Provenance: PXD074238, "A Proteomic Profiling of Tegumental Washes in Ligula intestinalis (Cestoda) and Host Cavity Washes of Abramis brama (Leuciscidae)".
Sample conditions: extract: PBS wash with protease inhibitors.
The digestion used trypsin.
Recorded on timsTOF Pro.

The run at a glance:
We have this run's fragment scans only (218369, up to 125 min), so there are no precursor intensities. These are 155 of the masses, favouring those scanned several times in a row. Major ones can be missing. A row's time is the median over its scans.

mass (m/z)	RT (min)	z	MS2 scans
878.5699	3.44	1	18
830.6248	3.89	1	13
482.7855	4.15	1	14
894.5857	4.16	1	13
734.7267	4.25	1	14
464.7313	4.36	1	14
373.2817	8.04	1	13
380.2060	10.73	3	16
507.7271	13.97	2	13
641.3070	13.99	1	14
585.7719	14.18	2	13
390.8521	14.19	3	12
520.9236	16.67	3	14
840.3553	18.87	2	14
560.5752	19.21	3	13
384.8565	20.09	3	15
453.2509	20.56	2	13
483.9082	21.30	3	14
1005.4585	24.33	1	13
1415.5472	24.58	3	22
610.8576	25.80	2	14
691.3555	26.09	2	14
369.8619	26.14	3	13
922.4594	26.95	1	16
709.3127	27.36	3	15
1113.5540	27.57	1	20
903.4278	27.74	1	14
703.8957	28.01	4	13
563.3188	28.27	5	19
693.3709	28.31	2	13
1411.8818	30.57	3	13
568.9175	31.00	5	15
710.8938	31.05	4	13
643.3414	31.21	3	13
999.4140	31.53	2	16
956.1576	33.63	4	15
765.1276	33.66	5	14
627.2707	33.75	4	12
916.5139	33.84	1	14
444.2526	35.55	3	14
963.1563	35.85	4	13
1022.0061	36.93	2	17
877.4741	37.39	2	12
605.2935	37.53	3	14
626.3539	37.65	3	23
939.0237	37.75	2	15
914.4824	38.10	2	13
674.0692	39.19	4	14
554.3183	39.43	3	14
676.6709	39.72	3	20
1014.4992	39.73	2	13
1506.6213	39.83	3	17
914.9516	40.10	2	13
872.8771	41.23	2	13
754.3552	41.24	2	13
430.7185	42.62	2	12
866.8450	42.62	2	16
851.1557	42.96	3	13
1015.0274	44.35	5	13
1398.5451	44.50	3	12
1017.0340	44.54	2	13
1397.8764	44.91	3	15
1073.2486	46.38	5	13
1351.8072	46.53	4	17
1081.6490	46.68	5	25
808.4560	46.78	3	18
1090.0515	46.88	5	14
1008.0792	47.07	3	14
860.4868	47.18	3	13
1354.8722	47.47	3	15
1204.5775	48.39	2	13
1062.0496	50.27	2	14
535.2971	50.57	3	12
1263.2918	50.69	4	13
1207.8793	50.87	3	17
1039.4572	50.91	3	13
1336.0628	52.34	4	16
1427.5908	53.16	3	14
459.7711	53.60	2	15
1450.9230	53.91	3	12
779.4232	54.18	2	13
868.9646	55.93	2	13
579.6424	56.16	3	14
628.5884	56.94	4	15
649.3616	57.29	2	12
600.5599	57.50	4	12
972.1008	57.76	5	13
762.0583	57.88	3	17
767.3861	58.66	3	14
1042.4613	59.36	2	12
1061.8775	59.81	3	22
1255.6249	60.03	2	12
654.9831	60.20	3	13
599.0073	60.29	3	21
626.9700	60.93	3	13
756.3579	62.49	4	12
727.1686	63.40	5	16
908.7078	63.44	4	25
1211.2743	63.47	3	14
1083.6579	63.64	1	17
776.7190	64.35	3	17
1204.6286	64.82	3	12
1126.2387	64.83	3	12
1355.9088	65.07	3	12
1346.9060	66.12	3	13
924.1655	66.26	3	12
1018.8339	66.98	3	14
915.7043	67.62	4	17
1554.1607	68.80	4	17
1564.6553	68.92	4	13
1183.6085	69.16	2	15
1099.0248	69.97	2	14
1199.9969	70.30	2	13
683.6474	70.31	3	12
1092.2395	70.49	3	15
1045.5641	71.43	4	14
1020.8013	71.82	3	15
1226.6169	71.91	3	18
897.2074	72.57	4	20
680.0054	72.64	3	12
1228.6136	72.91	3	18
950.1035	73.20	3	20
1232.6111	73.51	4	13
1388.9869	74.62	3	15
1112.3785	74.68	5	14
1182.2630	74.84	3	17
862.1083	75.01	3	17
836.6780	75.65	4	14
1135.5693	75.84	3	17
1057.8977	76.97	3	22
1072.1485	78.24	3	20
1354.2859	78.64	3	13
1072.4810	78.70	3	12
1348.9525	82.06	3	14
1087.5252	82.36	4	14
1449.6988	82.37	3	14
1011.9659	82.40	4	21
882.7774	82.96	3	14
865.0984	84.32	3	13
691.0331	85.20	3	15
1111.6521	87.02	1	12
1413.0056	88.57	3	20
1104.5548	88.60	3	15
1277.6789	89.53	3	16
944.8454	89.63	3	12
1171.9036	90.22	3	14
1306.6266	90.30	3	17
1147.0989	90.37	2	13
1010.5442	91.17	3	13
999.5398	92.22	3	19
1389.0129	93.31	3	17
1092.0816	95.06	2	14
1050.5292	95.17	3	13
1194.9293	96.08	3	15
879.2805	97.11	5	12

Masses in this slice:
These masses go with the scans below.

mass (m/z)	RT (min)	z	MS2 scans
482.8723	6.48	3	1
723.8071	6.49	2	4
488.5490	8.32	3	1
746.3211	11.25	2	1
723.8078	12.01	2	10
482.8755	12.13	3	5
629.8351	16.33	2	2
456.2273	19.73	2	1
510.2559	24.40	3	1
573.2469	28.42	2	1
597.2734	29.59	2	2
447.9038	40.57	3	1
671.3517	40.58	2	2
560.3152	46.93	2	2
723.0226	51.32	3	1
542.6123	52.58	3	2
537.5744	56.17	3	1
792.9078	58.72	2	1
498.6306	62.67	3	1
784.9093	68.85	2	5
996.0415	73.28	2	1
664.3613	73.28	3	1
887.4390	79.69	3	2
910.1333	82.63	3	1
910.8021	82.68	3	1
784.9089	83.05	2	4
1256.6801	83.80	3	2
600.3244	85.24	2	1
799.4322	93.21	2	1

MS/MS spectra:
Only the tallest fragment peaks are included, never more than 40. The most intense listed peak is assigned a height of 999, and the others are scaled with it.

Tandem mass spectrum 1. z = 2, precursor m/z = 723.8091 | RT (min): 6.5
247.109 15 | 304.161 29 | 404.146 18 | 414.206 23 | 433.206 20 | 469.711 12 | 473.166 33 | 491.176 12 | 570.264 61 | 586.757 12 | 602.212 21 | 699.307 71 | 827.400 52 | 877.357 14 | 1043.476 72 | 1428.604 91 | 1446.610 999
Leading candidate: [Gln->pyro-Glu]-QYESEKEHEER
P(correct): 99%
Also possible: -
Fragment ions:
a2: 247.109
y2: 304.161
b3: 404.146
y6^2: 414.206
y3: 433.206
b4-18: 473.166
b4: 491.176
y4: 570.264
y9^2: 586.757
b5-18: 602.212
y5: 699.307
y6: 827.400
b7: 877.357
y8: 1043.476
precursor: 1446.610

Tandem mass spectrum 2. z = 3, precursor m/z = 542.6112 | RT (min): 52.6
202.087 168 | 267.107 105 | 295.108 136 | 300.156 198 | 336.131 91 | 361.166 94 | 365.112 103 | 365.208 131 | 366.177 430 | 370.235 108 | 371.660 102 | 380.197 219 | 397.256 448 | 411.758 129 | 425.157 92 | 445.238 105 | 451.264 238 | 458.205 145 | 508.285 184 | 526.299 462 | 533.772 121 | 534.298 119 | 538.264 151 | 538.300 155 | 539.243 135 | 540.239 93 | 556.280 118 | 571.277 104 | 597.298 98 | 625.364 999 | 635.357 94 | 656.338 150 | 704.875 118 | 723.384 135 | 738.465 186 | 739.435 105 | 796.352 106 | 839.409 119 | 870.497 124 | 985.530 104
Leading candidate: SNQQLADMLVEHLK
P(correct): 90%
Also possible: -
Fragment ions:
internal LAD: 300.156
internal VEH: 366.177
y3: 397.256
b4: 458.205
y4-18: 508.285
y4: 526.299
b5: 571.277
y5: 625.364
y6: 738.465

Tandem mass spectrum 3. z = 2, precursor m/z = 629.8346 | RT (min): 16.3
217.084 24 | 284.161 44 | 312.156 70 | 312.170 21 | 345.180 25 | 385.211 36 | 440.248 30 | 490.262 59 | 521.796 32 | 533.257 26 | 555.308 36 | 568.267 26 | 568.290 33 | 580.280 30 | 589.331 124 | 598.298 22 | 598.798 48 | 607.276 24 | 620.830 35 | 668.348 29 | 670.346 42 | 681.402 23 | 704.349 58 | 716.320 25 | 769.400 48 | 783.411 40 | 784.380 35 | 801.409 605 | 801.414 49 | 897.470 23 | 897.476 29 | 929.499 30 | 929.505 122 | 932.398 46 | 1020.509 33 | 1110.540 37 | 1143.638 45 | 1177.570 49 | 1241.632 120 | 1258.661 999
Leading candidate: no reliable match

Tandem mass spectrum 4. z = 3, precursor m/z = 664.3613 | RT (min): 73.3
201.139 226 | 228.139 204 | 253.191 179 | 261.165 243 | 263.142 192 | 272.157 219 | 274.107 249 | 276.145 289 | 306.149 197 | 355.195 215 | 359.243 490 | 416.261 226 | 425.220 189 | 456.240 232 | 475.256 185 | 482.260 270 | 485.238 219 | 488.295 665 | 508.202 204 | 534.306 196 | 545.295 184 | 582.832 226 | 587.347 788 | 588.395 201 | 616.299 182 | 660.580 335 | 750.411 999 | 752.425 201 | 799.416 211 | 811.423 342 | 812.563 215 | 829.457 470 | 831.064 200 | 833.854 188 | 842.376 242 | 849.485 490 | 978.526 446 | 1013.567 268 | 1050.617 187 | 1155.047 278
Leading candidate: TITGTALGNLAEVYVEAIR
P(correct): 90%
Also possible: -
Fragment ions:
internal VY: 263.142
b4-18: 355.195
y3: 359.243
b5-18: 456.240
b6: 545.295
y5: 587.347
y6: 750.411
b9-18: 811.423
b9: 829.457
y7: 849.485
y8: 978.526
b11: 1013.567

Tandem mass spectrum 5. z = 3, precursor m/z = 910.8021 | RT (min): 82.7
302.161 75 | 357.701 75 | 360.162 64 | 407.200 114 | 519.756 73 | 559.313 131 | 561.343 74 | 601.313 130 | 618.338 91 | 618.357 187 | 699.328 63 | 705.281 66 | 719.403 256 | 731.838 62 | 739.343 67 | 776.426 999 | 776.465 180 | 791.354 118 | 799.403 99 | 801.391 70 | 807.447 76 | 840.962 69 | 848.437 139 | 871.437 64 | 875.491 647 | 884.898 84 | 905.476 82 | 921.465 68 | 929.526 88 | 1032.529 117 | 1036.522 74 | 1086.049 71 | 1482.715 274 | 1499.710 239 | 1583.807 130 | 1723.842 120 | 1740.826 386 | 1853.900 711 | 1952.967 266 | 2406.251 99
Leading candidate: AADPDFVMGHVISTGLELVGTGSSVLR as its M+2 isotope
P(correct): 90%
Also possible: -
Fragment ions:
y11^2: 559.313
y5: 561.343
y6: 618.357
y7: 719.403
y8: 776.426
y9: 875.491
b17: 1740.826
b18: 1853.900
b19: 1952.967

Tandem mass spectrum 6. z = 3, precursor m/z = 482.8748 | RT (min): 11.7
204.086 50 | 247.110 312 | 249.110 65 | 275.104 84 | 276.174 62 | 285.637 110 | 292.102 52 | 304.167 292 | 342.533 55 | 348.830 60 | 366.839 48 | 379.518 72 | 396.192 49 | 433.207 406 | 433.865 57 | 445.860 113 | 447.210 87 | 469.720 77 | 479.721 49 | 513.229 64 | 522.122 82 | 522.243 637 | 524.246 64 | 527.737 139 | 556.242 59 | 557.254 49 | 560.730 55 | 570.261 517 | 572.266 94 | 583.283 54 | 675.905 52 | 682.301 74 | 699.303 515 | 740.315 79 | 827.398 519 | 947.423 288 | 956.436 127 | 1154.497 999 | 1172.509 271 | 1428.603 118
The same neutral mass as scan 1, in a different charge state, but 5 min later. Shared peaks include that scan's y2, y3, y4, y5 and y6.
Leading candidate: [Gln->pyro-Glu]-QYESEKEHEER
P(correct): 99%
Also possible: -
Fragment ions:
a2: 247.110
b2: 275.104
y4^2: 285.637
y2: 304.167
y3: 433.207
y7-18^2: 469.720
y8-18^2: 513.229
y8^2: 522.243
internal EKEH: 524.246
y4: 570.261
y5: 699.303
y6: 827.398
y7: 956.436
y9-18: 1154.497
y9: 1172.509

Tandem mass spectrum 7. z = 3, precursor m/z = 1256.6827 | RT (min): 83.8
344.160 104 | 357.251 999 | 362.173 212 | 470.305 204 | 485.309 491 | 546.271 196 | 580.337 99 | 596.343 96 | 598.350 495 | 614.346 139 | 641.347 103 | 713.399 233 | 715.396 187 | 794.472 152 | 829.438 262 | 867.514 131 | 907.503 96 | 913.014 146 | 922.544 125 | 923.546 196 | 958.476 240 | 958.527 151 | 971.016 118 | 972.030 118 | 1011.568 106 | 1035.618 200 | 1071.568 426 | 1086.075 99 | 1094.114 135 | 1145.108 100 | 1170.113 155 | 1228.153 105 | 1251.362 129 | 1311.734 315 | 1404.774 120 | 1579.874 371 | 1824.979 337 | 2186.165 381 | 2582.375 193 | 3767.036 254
Leading candidate: VAYVSFGPHAGKLVAIVDVIDQNRALVDGPC[Carbamidomethyl]TQVR as its M+3 isotope
P(correct): 60%
Also possible: -
Fragment ions:
b18^2: 913.014
b9: 958.476
y17^2: 971.016
y21^2: 1170.113
b18: 1824.979

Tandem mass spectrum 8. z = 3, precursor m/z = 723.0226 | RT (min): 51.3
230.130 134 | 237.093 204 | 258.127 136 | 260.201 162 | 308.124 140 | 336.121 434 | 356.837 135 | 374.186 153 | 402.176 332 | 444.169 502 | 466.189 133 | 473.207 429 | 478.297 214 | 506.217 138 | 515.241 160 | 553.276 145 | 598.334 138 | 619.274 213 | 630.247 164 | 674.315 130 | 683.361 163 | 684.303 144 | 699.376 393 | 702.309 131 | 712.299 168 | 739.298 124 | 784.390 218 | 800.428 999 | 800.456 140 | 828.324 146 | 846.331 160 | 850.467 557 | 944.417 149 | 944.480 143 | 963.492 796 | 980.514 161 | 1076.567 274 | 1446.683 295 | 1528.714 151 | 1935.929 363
Leading candidate: SGAWAENEVFIYTTSNHIK
P(correct): 99%
Also possible: -
Fragment ions:
y2: 260.201
a4: 374.186
b4: 402.176
b5: 473.207
y5: 598.334
y6: 699.376
y7: 800.428
b8-17: 828.324
b9: 944.417
y8: 963.492
y9: 1076.567

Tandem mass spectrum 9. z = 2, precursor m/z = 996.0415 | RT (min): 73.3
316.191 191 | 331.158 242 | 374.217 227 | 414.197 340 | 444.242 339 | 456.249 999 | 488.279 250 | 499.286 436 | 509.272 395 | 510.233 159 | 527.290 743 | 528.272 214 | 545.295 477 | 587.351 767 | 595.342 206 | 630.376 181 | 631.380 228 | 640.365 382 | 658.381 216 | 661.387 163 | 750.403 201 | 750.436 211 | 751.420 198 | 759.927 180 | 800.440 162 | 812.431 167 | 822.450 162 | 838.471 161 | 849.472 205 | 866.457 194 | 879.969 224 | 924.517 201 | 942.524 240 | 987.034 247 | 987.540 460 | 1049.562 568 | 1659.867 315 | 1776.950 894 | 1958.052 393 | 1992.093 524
The same neutral mass as scan 4, in a different charge state and at about the same time. Recurring here: that scan's b6, y5, y6 and y7.
Leading candidate: TITGTALGNLAEVYVEAIR
P(correct): 99%
Also possible: -
Fragment ions:
b3: 316.191
internal TGTA: 331.158
b5-18: 456.249
y4: 488.279
b6-18: 527.290
b6: 545.295
y5: 587.351
b7-18: 640.365
b7: 658.381
y6: 750.403
y7: 849.472
y17-18^2: 879.969
b10-18: 924.517
b10: 942.524
precursor-18^2: 987.034
precursor-17^2: 987.540
y9: 1049.562
y17: 1776.950

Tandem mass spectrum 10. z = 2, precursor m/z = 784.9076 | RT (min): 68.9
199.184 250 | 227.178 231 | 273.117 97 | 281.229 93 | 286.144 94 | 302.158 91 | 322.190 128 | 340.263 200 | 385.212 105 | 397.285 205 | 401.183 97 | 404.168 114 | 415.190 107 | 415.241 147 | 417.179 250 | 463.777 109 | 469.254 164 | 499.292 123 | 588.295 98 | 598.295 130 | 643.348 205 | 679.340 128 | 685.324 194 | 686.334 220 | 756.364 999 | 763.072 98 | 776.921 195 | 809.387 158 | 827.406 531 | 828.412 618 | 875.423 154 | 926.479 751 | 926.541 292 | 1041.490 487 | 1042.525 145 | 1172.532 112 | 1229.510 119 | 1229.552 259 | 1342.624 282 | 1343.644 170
Leading candidate: not identified

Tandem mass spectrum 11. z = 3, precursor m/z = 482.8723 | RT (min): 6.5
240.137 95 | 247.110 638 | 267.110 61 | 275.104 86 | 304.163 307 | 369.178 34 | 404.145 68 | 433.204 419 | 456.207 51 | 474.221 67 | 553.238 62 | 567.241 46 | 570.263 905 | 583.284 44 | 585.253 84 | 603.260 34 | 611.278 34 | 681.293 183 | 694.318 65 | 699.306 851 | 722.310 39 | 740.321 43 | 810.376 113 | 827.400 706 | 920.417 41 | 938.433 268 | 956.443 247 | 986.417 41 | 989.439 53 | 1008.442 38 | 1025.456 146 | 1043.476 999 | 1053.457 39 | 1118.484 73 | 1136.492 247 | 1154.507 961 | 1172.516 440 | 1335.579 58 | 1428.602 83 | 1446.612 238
Same precursor as scan 6, but 5 min earlier. Recurring here: that scan's b2, y2, y3, y4, y5, y6, y7 and y9.
Leading candidate: [Gln->pyro-Glu]-QYESEKEHEER
P(correct): 99%
Also possible: -
Fragment ions:
a2: 247.110
internal EH: 267.110
b2: 275.104
y2: 304.163
b3: 404.145
y3: 433.204
internal ESEK: 474.221
y4-17: 553.238
y4: 570.263
y5-18: 681.293
y5: 699.306
y6-17: 810.376
y6: 827.400
y7-18: 938.433
y7: 956.443
y8-18: 1025.456
y8: 1043.476
y9-18: 1154.507
y9: 1172.516
y10: 1335.579
precursor: 1446.612

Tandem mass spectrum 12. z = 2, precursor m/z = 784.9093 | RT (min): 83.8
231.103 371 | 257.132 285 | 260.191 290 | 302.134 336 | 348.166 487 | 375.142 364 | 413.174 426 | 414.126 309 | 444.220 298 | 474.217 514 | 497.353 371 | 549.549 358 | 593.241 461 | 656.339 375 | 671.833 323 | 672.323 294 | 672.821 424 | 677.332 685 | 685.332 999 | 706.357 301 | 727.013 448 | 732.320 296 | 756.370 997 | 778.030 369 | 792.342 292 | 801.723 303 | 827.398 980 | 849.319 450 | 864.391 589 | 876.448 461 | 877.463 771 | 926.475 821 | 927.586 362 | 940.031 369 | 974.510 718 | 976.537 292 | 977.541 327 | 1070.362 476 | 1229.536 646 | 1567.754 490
Leading candidate: IIIGMDVAAS[Formyl]EFFK
P(correct): 35%
Also possible: -
Fragment ions:
y12^2: 671.833
y5: 685.332
y6: 756.370
y7: 827.398
y8: 926.475

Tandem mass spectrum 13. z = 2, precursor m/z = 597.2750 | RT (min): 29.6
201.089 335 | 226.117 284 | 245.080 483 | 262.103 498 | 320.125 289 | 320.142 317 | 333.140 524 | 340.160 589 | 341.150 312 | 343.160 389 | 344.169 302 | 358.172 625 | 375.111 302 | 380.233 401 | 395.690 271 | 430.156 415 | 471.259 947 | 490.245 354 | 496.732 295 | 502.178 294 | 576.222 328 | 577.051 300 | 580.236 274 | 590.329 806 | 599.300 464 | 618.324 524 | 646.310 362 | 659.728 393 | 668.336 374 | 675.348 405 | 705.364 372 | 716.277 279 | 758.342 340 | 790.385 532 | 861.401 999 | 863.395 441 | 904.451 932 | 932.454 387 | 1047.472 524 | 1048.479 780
Leading candidate: KNDIFGDAADQ
P(correct): 99%
Also possible: -
Fragment ions:
b2-17: 226.117
y2-17: 245.080
y2: 262.103
internal FGD: 320.125
y3: 333.140
b3-18: 340.160
b3-17: 341.150
internal NDI: 343.160
b3: 358.172
b7^2: 395.690
b4: 471.259
y5-17: 502.178
y6: 576.222
a5: 590.329
b5: 618.324
b6: 675.348
b7: 790.385
b8: 861.401
a9: 904.451
b9: 932.454
b10: 1047.472

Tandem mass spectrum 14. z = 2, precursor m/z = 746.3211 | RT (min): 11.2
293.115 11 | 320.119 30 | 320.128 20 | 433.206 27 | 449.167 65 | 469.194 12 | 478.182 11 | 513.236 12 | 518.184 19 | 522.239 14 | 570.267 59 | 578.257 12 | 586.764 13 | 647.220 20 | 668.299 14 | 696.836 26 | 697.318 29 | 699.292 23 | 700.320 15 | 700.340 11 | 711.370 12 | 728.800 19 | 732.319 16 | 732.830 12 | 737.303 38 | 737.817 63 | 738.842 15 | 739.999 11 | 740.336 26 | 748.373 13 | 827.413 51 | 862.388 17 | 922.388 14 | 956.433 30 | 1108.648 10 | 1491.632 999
Compared with scan 1, the neutral mass is about 45.02 Da heavier. Shared peaks include scan 1's y3, y4, y5, y6 and y9^2. Shifted by that mass: scan 1's b3 to 449.167, b7 to 922.388.
Leading candidate: [Formyl]-QYESEKEHEER
P(correct): 90%
Also possible: -
Fragment ions:
b2: 320.128
y3: 433.206
b3: 449.167
y8-18^2: 513.236
b4-18: 518.184
y8^2: 522.239
y4: 570.267
y9-17^2: 578.257
y9^2: 586.764
b5-18: 647.220
y10^2: 668.299
y5: 699.292
precursor-18^2: 737.303
precursor-17^2: 737.817
y6: 827.413
b7: 922.388
y7: 956.433

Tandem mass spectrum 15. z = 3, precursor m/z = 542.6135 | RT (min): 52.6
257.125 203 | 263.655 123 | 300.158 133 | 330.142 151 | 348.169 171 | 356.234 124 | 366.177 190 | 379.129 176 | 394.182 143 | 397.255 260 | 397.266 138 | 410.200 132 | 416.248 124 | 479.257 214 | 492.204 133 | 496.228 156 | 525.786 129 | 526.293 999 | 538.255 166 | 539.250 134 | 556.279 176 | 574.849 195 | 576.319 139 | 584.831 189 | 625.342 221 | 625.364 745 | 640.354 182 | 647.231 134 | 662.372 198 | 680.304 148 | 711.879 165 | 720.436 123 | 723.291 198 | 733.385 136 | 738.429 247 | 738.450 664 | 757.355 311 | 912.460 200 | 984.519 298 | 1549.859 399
The same precursor as scan 2 and at about the same time. Shared peaks include that scan's y3, y4, y5 and y6.
Leading candidate: SNQQLADMLVEHLK
P(correct): 99%
Also possible: -
Fragment ions:
internal QQ: 257.125
y4^2: 263.655
internal LAD: 300.158
b3: 330.142
internal VEH-18: 348.169
internal VEH: 366.177
y3: 397.255
y4: 526.293
y10-17^2: 576.319
y10^2: 584.831
y5: 625.364
y6-18: 720.436
y6: 738.450
b7: 757.355
y8: 984.519

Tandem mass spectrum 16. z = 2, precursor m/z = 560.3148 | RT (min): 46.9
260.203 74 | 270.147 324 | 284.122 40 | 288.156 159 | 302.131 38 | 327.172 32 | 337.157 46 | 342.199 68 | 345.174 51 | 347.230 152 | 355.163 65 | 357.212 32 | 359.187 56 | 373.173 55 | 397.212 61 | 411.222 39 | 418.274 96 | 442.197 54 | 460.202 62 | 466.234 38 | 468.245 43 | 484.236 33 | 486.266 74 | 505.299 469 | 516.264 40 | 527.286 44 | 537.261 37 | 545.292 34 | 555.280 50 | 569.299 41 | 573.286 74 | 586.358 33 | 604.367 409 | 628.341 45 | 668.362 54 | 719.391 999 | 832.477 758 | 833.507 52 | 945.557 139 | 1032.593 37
Leading candidate: SSLLDVSASLK
P(correct): 99%
Also possible: -
Fragment ions:
b3-18: 270.147
b3: 288.156
internal VSAS: 345.174
y3: 347.230
internal DVSA: 373.173
y5: 505.299
b5: 516.264
y6-18: 586.358
y6: 604.367
y7: 719.391
y8: 832.477
y9: 945.557
y10: 1032.593

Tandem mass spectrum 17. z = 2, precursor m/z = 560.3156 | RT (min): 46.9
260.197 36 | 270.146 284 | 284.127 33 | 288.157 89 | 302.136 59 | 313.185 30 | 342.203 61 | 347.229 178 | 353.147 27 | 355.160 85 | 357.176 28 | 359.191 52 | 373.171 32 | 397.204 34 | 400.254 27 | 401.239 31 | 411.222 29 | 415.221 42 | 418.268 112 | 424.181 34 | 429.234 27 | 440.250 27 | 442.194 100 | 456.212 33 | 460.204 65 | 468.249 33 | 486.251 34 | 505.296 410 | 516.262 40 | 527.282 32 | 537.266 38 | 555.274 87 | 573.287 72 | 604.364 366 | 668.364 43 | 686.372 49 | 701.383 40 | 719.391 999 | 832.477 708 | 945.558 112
The same precursor as scan 16 and at about the same time. Recurring here: scan 16's b3, b5, y3, y5, y6, y7, y8 and y9.
Leading candidate: SSLLDVSASLK
P(correct): 99%
Also possible: -
Fragment ions:
y2: 260.197
b3-18: 270.146
b3: 288.157
internal DVS: 302.136
internal LLD: 342.203
y3: 347.229
internal SASL: 359.191
internal DVSA: 373.171
y4-18: 400.254
b4: 401.239
internal LDVS: 415.221
y4: 418.268
internal SLLD: 429.234
y5: 505.296
b5: 516.262
y6: 604.364
y7-18: 701.383
y7: 719.391
y8: 832.477
y9: 945.558

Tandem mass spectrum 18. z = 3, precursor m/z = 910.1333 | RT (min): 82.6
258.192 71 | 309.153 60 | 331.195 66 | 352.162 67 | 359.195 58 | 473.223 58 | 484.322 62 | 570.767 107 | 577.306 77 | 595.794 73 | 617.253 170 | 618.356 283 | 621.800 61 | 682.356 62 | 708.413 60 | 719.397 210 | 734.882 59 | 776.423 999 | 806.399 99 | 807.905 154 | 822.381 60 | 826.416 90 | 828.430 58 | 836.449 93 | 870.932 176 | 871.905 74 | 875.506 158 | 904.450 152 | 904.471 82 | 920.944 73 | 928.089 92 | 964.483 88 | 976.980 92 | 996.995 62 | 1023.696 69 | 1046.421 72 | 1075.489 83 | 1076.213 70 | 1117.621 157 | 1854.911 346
Leading candidate: AADPDFVMGHVISTGLELVGTGSSVLR
P(correct): 90%
Also possible: -
Fragment ions:
internal ISTG: 359.195
b11^2: 570.767
b6: 617.253
y6: 618.356
y7: 719.397
y8: 776.423
b16^2: 806.399
b17^2: 870.932
y9: 875.506
precursor-17^3: 904.471
b19^2: 976.980
y11: 1117.621

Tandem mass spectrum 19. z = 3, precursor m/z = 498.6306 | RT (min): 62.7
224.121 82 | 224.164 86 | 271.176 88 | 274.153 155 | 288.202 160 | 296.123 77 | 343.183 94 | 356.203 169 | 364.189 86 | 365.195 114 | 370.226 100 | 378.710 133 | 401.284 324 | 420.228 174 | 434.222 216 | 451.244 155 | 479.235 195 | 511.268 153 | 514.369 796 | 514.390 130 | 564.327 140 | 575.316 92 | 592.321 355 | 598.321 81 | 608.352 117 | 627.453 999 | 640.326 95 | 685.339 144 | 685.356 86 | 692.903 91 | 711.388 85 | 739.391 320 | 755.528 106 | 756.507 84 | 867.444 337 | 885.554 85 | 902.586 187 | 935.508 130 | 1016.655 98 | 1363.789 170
Leading candidate: LNNHLFQLIILR
P(correct): 99%
Also possible: -
Fragment ions:
y2-17: 271.176
y2: 288.202
internal NHL: 365.195
y3: 401.284
b7^2: 434.222
a4: 451.244
b4: 479.235
y4: 514.369
a5: 564.327
b5: 592.321
y5: 627.453
a6: 711.388
b6: 739.391
y6: 755.528
b7: 867.444
y7-17: 885.554
y7: 902.586
y11-17: 1363.789

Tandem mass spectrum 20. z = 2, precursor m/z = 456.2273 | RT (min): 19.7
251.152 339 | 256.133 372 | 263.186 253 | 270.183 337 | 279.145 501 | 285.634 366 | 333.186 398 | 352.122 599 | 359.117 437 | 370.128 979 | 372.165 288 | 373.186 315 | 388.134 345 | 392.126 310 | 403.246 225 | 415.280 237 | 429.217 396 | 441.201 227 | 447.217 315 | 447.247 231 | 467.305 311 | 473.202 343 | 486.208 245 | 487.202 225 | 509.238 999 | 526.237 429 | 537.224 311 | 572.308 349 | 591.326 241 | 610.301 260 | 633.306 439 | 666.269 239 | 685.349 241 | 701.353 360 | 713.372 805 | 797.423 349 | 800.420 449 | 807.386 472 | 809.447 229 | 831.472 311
Leading candidate: no peptide assigned

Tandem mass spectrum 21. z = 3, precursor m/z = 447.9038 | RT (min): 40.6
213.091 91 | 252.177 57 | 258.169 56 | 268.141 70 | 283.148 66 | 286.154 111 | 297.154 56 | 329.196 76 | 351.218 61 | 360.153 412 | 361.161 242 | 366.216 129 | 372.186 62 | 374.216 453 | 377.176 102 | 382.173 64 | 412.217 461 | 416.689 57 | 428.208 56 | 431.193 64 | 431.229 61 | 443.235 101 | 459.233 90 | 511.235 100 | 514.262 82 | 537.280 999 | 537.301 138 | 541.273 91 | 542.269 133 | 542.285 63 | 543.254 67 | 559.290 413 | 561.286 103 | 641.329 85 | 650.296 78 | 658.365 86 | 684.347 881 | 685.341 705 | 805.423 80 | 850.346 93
Leading candidate: KAPDFVFYAQR
P(correct): 99%
Also possible: -
Fragment ions:
y2-17: 286.154
y3: 374.216
b4: 412.217
internal APDF: 431.193
y8-18^2: 514.262
y4: 537.280
b5-18: 541.273
b5-17: 542.269
b5: 559.290
b6-17: 641.329
b6: 658.365
y5: 684.347
b7: 805.423

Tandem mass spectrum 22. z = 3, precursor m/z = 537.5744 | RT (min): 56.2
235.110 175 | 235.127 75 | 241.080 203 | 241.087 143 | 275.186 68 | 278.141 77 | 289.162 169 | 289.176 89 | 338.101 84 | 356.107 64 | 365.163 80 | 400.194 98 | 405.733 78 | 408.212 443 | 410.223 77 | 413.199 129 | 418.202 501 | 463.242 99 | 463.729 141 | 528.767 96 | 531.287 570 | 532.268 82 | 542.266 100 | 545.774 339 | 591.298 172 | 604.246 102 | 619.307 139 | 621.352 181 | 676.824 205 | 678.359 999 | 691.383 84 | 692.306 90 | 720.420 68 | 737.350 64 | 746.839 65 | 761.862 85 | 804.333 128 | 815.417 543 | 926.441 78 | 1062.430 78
Leading candidate: EEDFFQHFIEGGR
P(correct): 99%
Also possible: -
Fragment ions:
b2-18: 241.080
y3: 289.162
b3-18: 356.107
y4-18: 400.194
y7^2: 408.212
y4: 418.202
y8-18^2: 463.242
y8-17^2: 463.729
y5: 531.287
y9^2: 545.774
y10^2: 619.307
y11^2: 676.824
y6: 678.359
y7: 815.417
y8-17: 926.441
b8-18: 1062.430

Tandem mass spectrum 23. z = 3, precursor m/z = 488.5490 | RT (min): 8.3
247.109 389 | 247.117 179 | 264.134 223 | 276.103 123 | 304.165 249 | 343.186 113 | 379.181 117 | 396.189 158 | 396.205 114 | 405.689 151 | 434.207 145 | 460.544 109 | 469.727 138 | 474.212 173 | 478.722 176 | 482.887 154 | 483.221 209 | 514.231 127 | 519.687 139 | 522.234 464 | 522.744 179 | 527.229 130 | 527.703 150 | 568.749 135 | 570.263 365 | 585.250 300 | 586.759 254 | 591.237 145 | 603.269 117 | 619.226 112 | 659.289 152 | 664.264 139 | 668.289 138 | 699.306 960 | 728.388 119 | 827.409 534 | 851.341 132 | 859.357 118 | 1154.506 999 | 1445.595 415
Compared with scan 1, this peptide measures about 17.02 Da heavier. The peaks in common include scan 1's y2, y4, y5, y6 and y9^2.
Leading candidate: QYESEKEHEER
P(correct): 99%
Also possible: -
Fragment ions:
a2: 264.134
y2: 304.165
y6-17^2: 405.689
y7-18^2: 469.727
y7^2: 478.722
y8^2: 522.234
y4: 570.263
y9^2: 586.759
b5-18: 619.226
y10-18^2: 659.289
y10^2: 668.289
y5: 699.306
y6: 827.409
y9-18: 1154.506

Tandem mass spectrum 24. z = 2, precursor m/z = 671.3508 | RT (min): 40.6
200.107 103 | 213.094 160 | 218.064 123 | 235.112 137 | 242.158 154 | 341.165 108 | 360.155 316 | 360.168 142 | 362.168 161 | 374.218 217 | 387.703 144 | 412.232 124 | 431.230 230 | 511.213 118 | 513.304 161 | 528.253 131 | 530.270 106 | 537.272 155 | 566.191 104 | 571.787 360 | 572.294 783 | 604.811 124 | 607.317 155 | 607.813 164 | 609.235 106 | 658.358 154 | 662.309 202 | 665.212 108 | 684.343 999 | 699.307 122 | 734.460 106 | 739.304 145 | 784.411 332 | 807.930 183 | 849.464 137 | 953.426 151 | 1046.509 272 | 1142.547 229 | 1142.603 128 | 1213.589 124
Same neutral mass as scan 21, at another charge and at about the same time. Shared peaks include scan 21's b6, y3, y4 and y5.
Leading candidate: KAPDFVFYAQR
P(correct): 99%
Also possible: -
Fragment ions:
internal PDF: 360.155
internal DFV: 362.168
y3: 374.218
y4: 537.272
y9^2: 571.787
b6: 658.358
y5: 684.343
y9: 1142.547
y10: 1213.589

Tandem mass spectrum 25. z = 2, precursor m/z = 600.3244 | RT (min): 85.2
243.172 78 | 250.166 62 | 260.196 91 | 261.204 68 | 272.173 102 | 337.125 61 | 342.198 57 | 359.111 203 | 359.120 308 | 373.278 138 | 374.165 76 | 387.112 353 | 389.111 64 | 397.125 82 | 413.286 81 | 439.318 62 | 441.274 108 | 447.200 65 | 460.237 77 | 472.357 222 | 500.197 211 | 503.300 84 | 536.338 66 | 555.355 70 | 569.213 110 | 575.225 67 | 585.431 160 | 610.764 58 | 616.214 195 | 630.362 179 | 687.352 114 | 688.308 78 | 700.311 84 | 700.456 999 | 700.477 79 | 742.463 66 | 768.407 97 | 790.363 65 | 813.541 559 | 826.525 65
Leading candidate: C[Pyro-carbamidomethyl]GWLDLVILK
P(correct): 70%
Also possible: -
Fragment ions:
y2-17: 243.172
y2: 260.196
internal LDL: 342.198
a3: 359.120
y3: 373.278
b3: 387.112
y4: 472.357
b4: 500.197
y5: 585.431
y6: 700.456
y7: 813.541

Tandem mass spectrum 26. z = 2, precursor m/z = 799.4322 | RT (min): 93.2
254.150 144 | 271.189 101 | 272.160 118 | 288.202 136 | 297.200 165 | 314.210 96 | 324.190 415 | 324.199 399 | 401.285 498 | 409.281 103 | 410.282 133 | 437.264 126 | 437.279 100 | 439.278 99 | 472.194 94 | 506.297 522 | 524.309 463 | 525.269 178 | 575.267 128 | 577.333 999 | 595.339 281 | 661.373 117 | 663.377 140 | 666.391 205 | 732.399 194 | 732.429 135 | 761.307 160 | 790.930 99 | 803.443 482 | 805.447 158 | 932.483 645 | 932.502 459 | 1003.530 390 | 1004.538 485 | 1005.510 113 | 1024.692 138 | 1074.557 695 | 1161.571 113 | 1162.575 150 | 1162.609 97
Leading candidate: [Gln->pyro-Glu]-QVLLSAAEAAEMILR
P(correct): 99%
Also possible: -
Fragment ions:
internal LSA-18: 254.150
internal LSA: 272.160
y2: 288.202
b3: 324.190
y3: 401.285
a4: 409.281
b4: 437.279
b5-18: 506.297
b5: 524.309
b6-18: 577.333
b6: 595.339
y5: 661.373
b7: 666.391
y6: 732.399
precursor-17^2: 790.930
y7: 803.443
y8: 932.483
y9: 1003.530
y9 isotope: 1004.538
y10: 1074.557
y11: 1161.571
y11 isotope: 1162.575

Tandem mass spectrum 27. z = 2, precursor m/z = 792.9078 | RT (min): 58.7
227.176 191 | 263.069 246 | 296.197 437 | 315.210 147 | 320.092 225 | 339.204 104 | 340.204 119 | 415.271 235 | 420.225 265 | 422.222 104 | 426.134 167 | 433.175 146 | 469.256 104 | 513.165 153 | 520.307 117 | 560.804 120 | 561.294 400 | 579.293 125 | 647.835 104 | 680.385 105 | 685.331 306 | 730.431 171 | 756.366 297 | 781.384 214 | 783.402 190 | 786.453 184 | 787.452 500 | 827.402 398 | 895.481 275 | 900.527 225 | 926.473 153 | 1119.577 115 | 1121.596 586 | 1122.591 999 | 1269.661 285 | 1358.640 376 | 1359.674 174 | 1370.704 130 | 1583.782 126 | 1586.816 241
Leading candidate: IIIGM[Oxidation]DVAAS[Formyl]EFFK
P(correct): 30%
Also possible: -
Fragment ions:
b2: 227.176
y5: 685.331
y6: 756.366
y7: 827.402
y8: 926.473
y12: 1358.640

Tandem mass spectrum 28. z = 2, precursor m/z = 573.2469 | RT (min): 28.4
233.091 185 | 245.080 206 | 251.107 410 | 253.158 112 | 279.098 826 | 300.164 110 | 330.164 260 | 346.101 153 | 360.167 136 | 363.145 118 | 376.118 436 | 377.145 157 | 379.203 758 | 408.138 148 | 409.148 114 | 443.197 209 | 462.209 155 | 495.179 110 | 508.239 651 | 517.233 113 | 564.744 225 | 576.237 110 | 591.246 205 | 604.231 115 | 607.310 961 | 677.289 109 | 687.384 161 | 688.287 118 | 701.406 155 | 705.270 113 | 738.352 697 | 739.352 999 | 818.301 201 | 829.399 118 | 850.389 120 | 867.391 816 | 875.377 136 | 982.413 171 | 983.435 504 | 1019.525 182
Leading candidate: YDEMVE[Methyl]SMK
P(correct): 45%
Also possible: YDEMVESMK[Methyl], probability 20%
Too few site-determining ions to place the modification firmly.
Fragment ions, taking the likeliest candidate:
a2: 251.107
b2: 279.098
internal VE[Methyl]S: 330.164
internal DEM: 376.118
b3: 408.138
y4: 508.239
precursor-17^2: 564.744
y5: 607.310
y6: 738.352
y7: 867.391
y8: 982.413

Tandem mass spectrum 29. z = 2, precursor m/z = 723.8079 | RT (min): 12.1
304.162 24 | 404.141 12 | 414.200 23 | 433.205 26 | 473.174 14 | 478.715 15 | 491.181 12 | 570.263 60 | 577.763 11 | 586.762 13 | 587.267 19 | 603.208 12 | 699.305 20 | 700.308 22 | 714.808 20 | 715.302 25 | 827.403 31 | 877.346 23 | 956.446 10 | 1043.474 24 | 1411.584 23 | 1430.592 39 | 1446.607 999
The same neutral mass as scan 6, at another charge and at about the same time. The peaks in common include that scan's y2, y3, y4, y5, y6 and y7.
Leading candidate: [Gln->pyro-Glu]-QYESEKEHEER
P(correct): 99%
Also possible: -
Fragment ions:
y2: 304.162
b3: 404.141
y6^2: 414.200
y3: 433.205
b4-18: 473.174
b4: 491.181
y4: 570.263
y9-18^2: 577.763
y9^2: 586.762
y5: 699.305
precursor-18^2: 714.808
precursor-17^2: 715.302
y6: 827.403
b7: 877.346
y7: 956.446
y8: 1043.474
precursor: 1446.607

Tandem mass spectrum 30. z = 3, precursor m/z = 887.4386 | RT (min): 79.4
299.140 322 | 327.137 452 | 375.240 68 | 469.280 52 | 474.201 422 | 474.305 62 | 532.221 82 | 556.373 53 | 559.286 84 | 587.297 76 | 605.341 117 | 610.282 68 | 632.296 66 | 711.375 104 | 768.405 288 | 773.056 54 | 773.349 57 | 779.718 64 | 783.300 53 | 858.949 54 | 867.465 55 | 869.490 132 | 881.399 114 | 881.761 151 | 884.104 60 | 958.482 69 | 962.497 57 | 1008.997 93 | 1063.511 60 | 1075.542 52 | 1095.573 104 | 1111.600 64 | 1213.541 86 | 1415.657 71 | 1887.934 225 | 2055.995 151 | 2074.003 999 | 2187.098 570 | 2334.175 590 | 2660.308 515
Leading candidate: YYFVGETVKDFNTDIVYMVLSR as its M+1 isotope
P(correct): 60%
Also possible: YYFVGETVKDFN[Deamidated]TDIVYMVLSR, probability 25%
A deamidated peptide is hard to tell from a heavier isotope of the unmodified one.
Fragment ions, taking the likeliest candidate:
a2: 299.140
b2: 327.137
y3: 375.240
b3: 474.201
y4: 474.305
y5: 605.341
y6: 768.405
y7: 867.465
y9: 1095.573

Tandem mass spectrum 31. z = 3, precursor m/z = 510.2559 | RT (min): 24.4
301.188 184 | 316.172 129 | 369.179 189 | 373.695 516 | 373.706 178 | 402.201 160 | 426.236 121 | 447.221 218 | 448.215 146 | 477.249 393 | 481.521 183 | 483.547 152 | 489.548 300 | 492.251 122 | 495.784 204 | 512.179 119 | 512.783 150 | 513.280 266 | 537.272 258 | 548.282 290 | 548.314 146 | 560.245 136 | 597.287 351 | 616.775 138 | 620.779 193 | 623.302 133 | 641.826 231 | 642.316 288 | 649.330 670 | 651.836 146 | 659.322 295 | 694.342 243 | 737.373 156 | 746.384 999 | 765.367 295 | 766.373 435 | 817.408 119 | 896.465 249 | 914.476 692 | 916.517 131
Leading candidate: EVEEKPAPTAWGSK
P(correct): 90%
Also possible: -
Fragment ions:
y7^2: 373.695
internal EKPA: 426.236
y4: 477.249
y10-18^2: 512.783
y5: 548.282
b5-18: 597.287
y12-18^2: 641.826
y12-17^2: 642.316
y6: 649.330
b6-18: 694.342
y7: 746.384
y9-18: 896.465
y9: 914.476

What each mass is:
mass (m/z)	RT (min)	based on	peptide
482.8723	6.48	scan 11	[Gln->pyro-Glu]-QYESEKEHEER
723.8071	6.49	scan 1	[Gln->pyro-Glu]-QYESEKEHEER
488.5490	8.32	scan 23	QYESEKEHEER
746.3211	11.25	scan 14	[Formyl]-QYESEKEHEER
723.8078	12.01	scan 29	[Gln->pyro-Glu]-QYESEKEHEER
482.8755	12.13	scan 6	[Gln->pyro-Glu]-QYESEKEHEER
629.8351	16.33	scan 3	unlabelled
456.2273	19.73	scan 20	unlabelled
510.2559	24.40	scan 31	EVEEKPAPTAWGSK
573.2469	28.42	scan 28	YDEMVE[Methyl]SMK (only a guess)
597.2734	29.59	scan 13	KNDIFGDAADQ
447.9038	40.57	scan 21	KAPDFVFYAQR
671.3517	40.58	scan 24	KAPDFVFYAQR
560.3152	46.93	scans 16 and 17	SSLLDVSASLK
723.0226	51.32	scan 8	SGAWAENEVFIYTTSNHIK
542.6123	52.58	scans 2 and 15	SNQQLADMLVEHLK
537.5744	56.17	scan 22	EEDFFQHFIEGGR
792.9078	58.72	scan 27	IIIGM[Oxidation]DVAAS[Formyl]EFFK (only a guess)
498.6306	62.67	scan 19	LNNHLFQLIILR
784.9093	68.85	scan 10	unlabelled
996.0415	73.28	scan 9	TITGTALGNLAEVYVEAIR
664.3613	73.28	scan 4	TITGTALGNLAEVYVEAIR
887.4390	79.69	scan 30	YYFVGETVKDFNTDIVYMVLSR as its M+1 isotope (uncertain)
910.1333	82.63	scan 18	AADPDFVMGHVISTGLELVGTGSSVLR
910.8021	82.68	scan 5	AADPDFVMGHVISTGLELVGTGSSVLR as its M+2 isotope
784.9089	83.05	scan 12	IIIGMDVAAS[Formyl]EFFK (only a guess)
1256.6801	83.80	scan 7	VAYVSFGPHAGKLVAIVDVIDQNRALVDGPC[Carbamidomethyl]TQVR as its M+3 isotope (uncertain)
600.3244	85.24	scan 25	C[Pyro-carbamidomethyl]GWLDLVILK (uncertain)
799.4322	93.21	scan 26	[Gln->pyro-Glu]-QVLLSAAEAAEMILR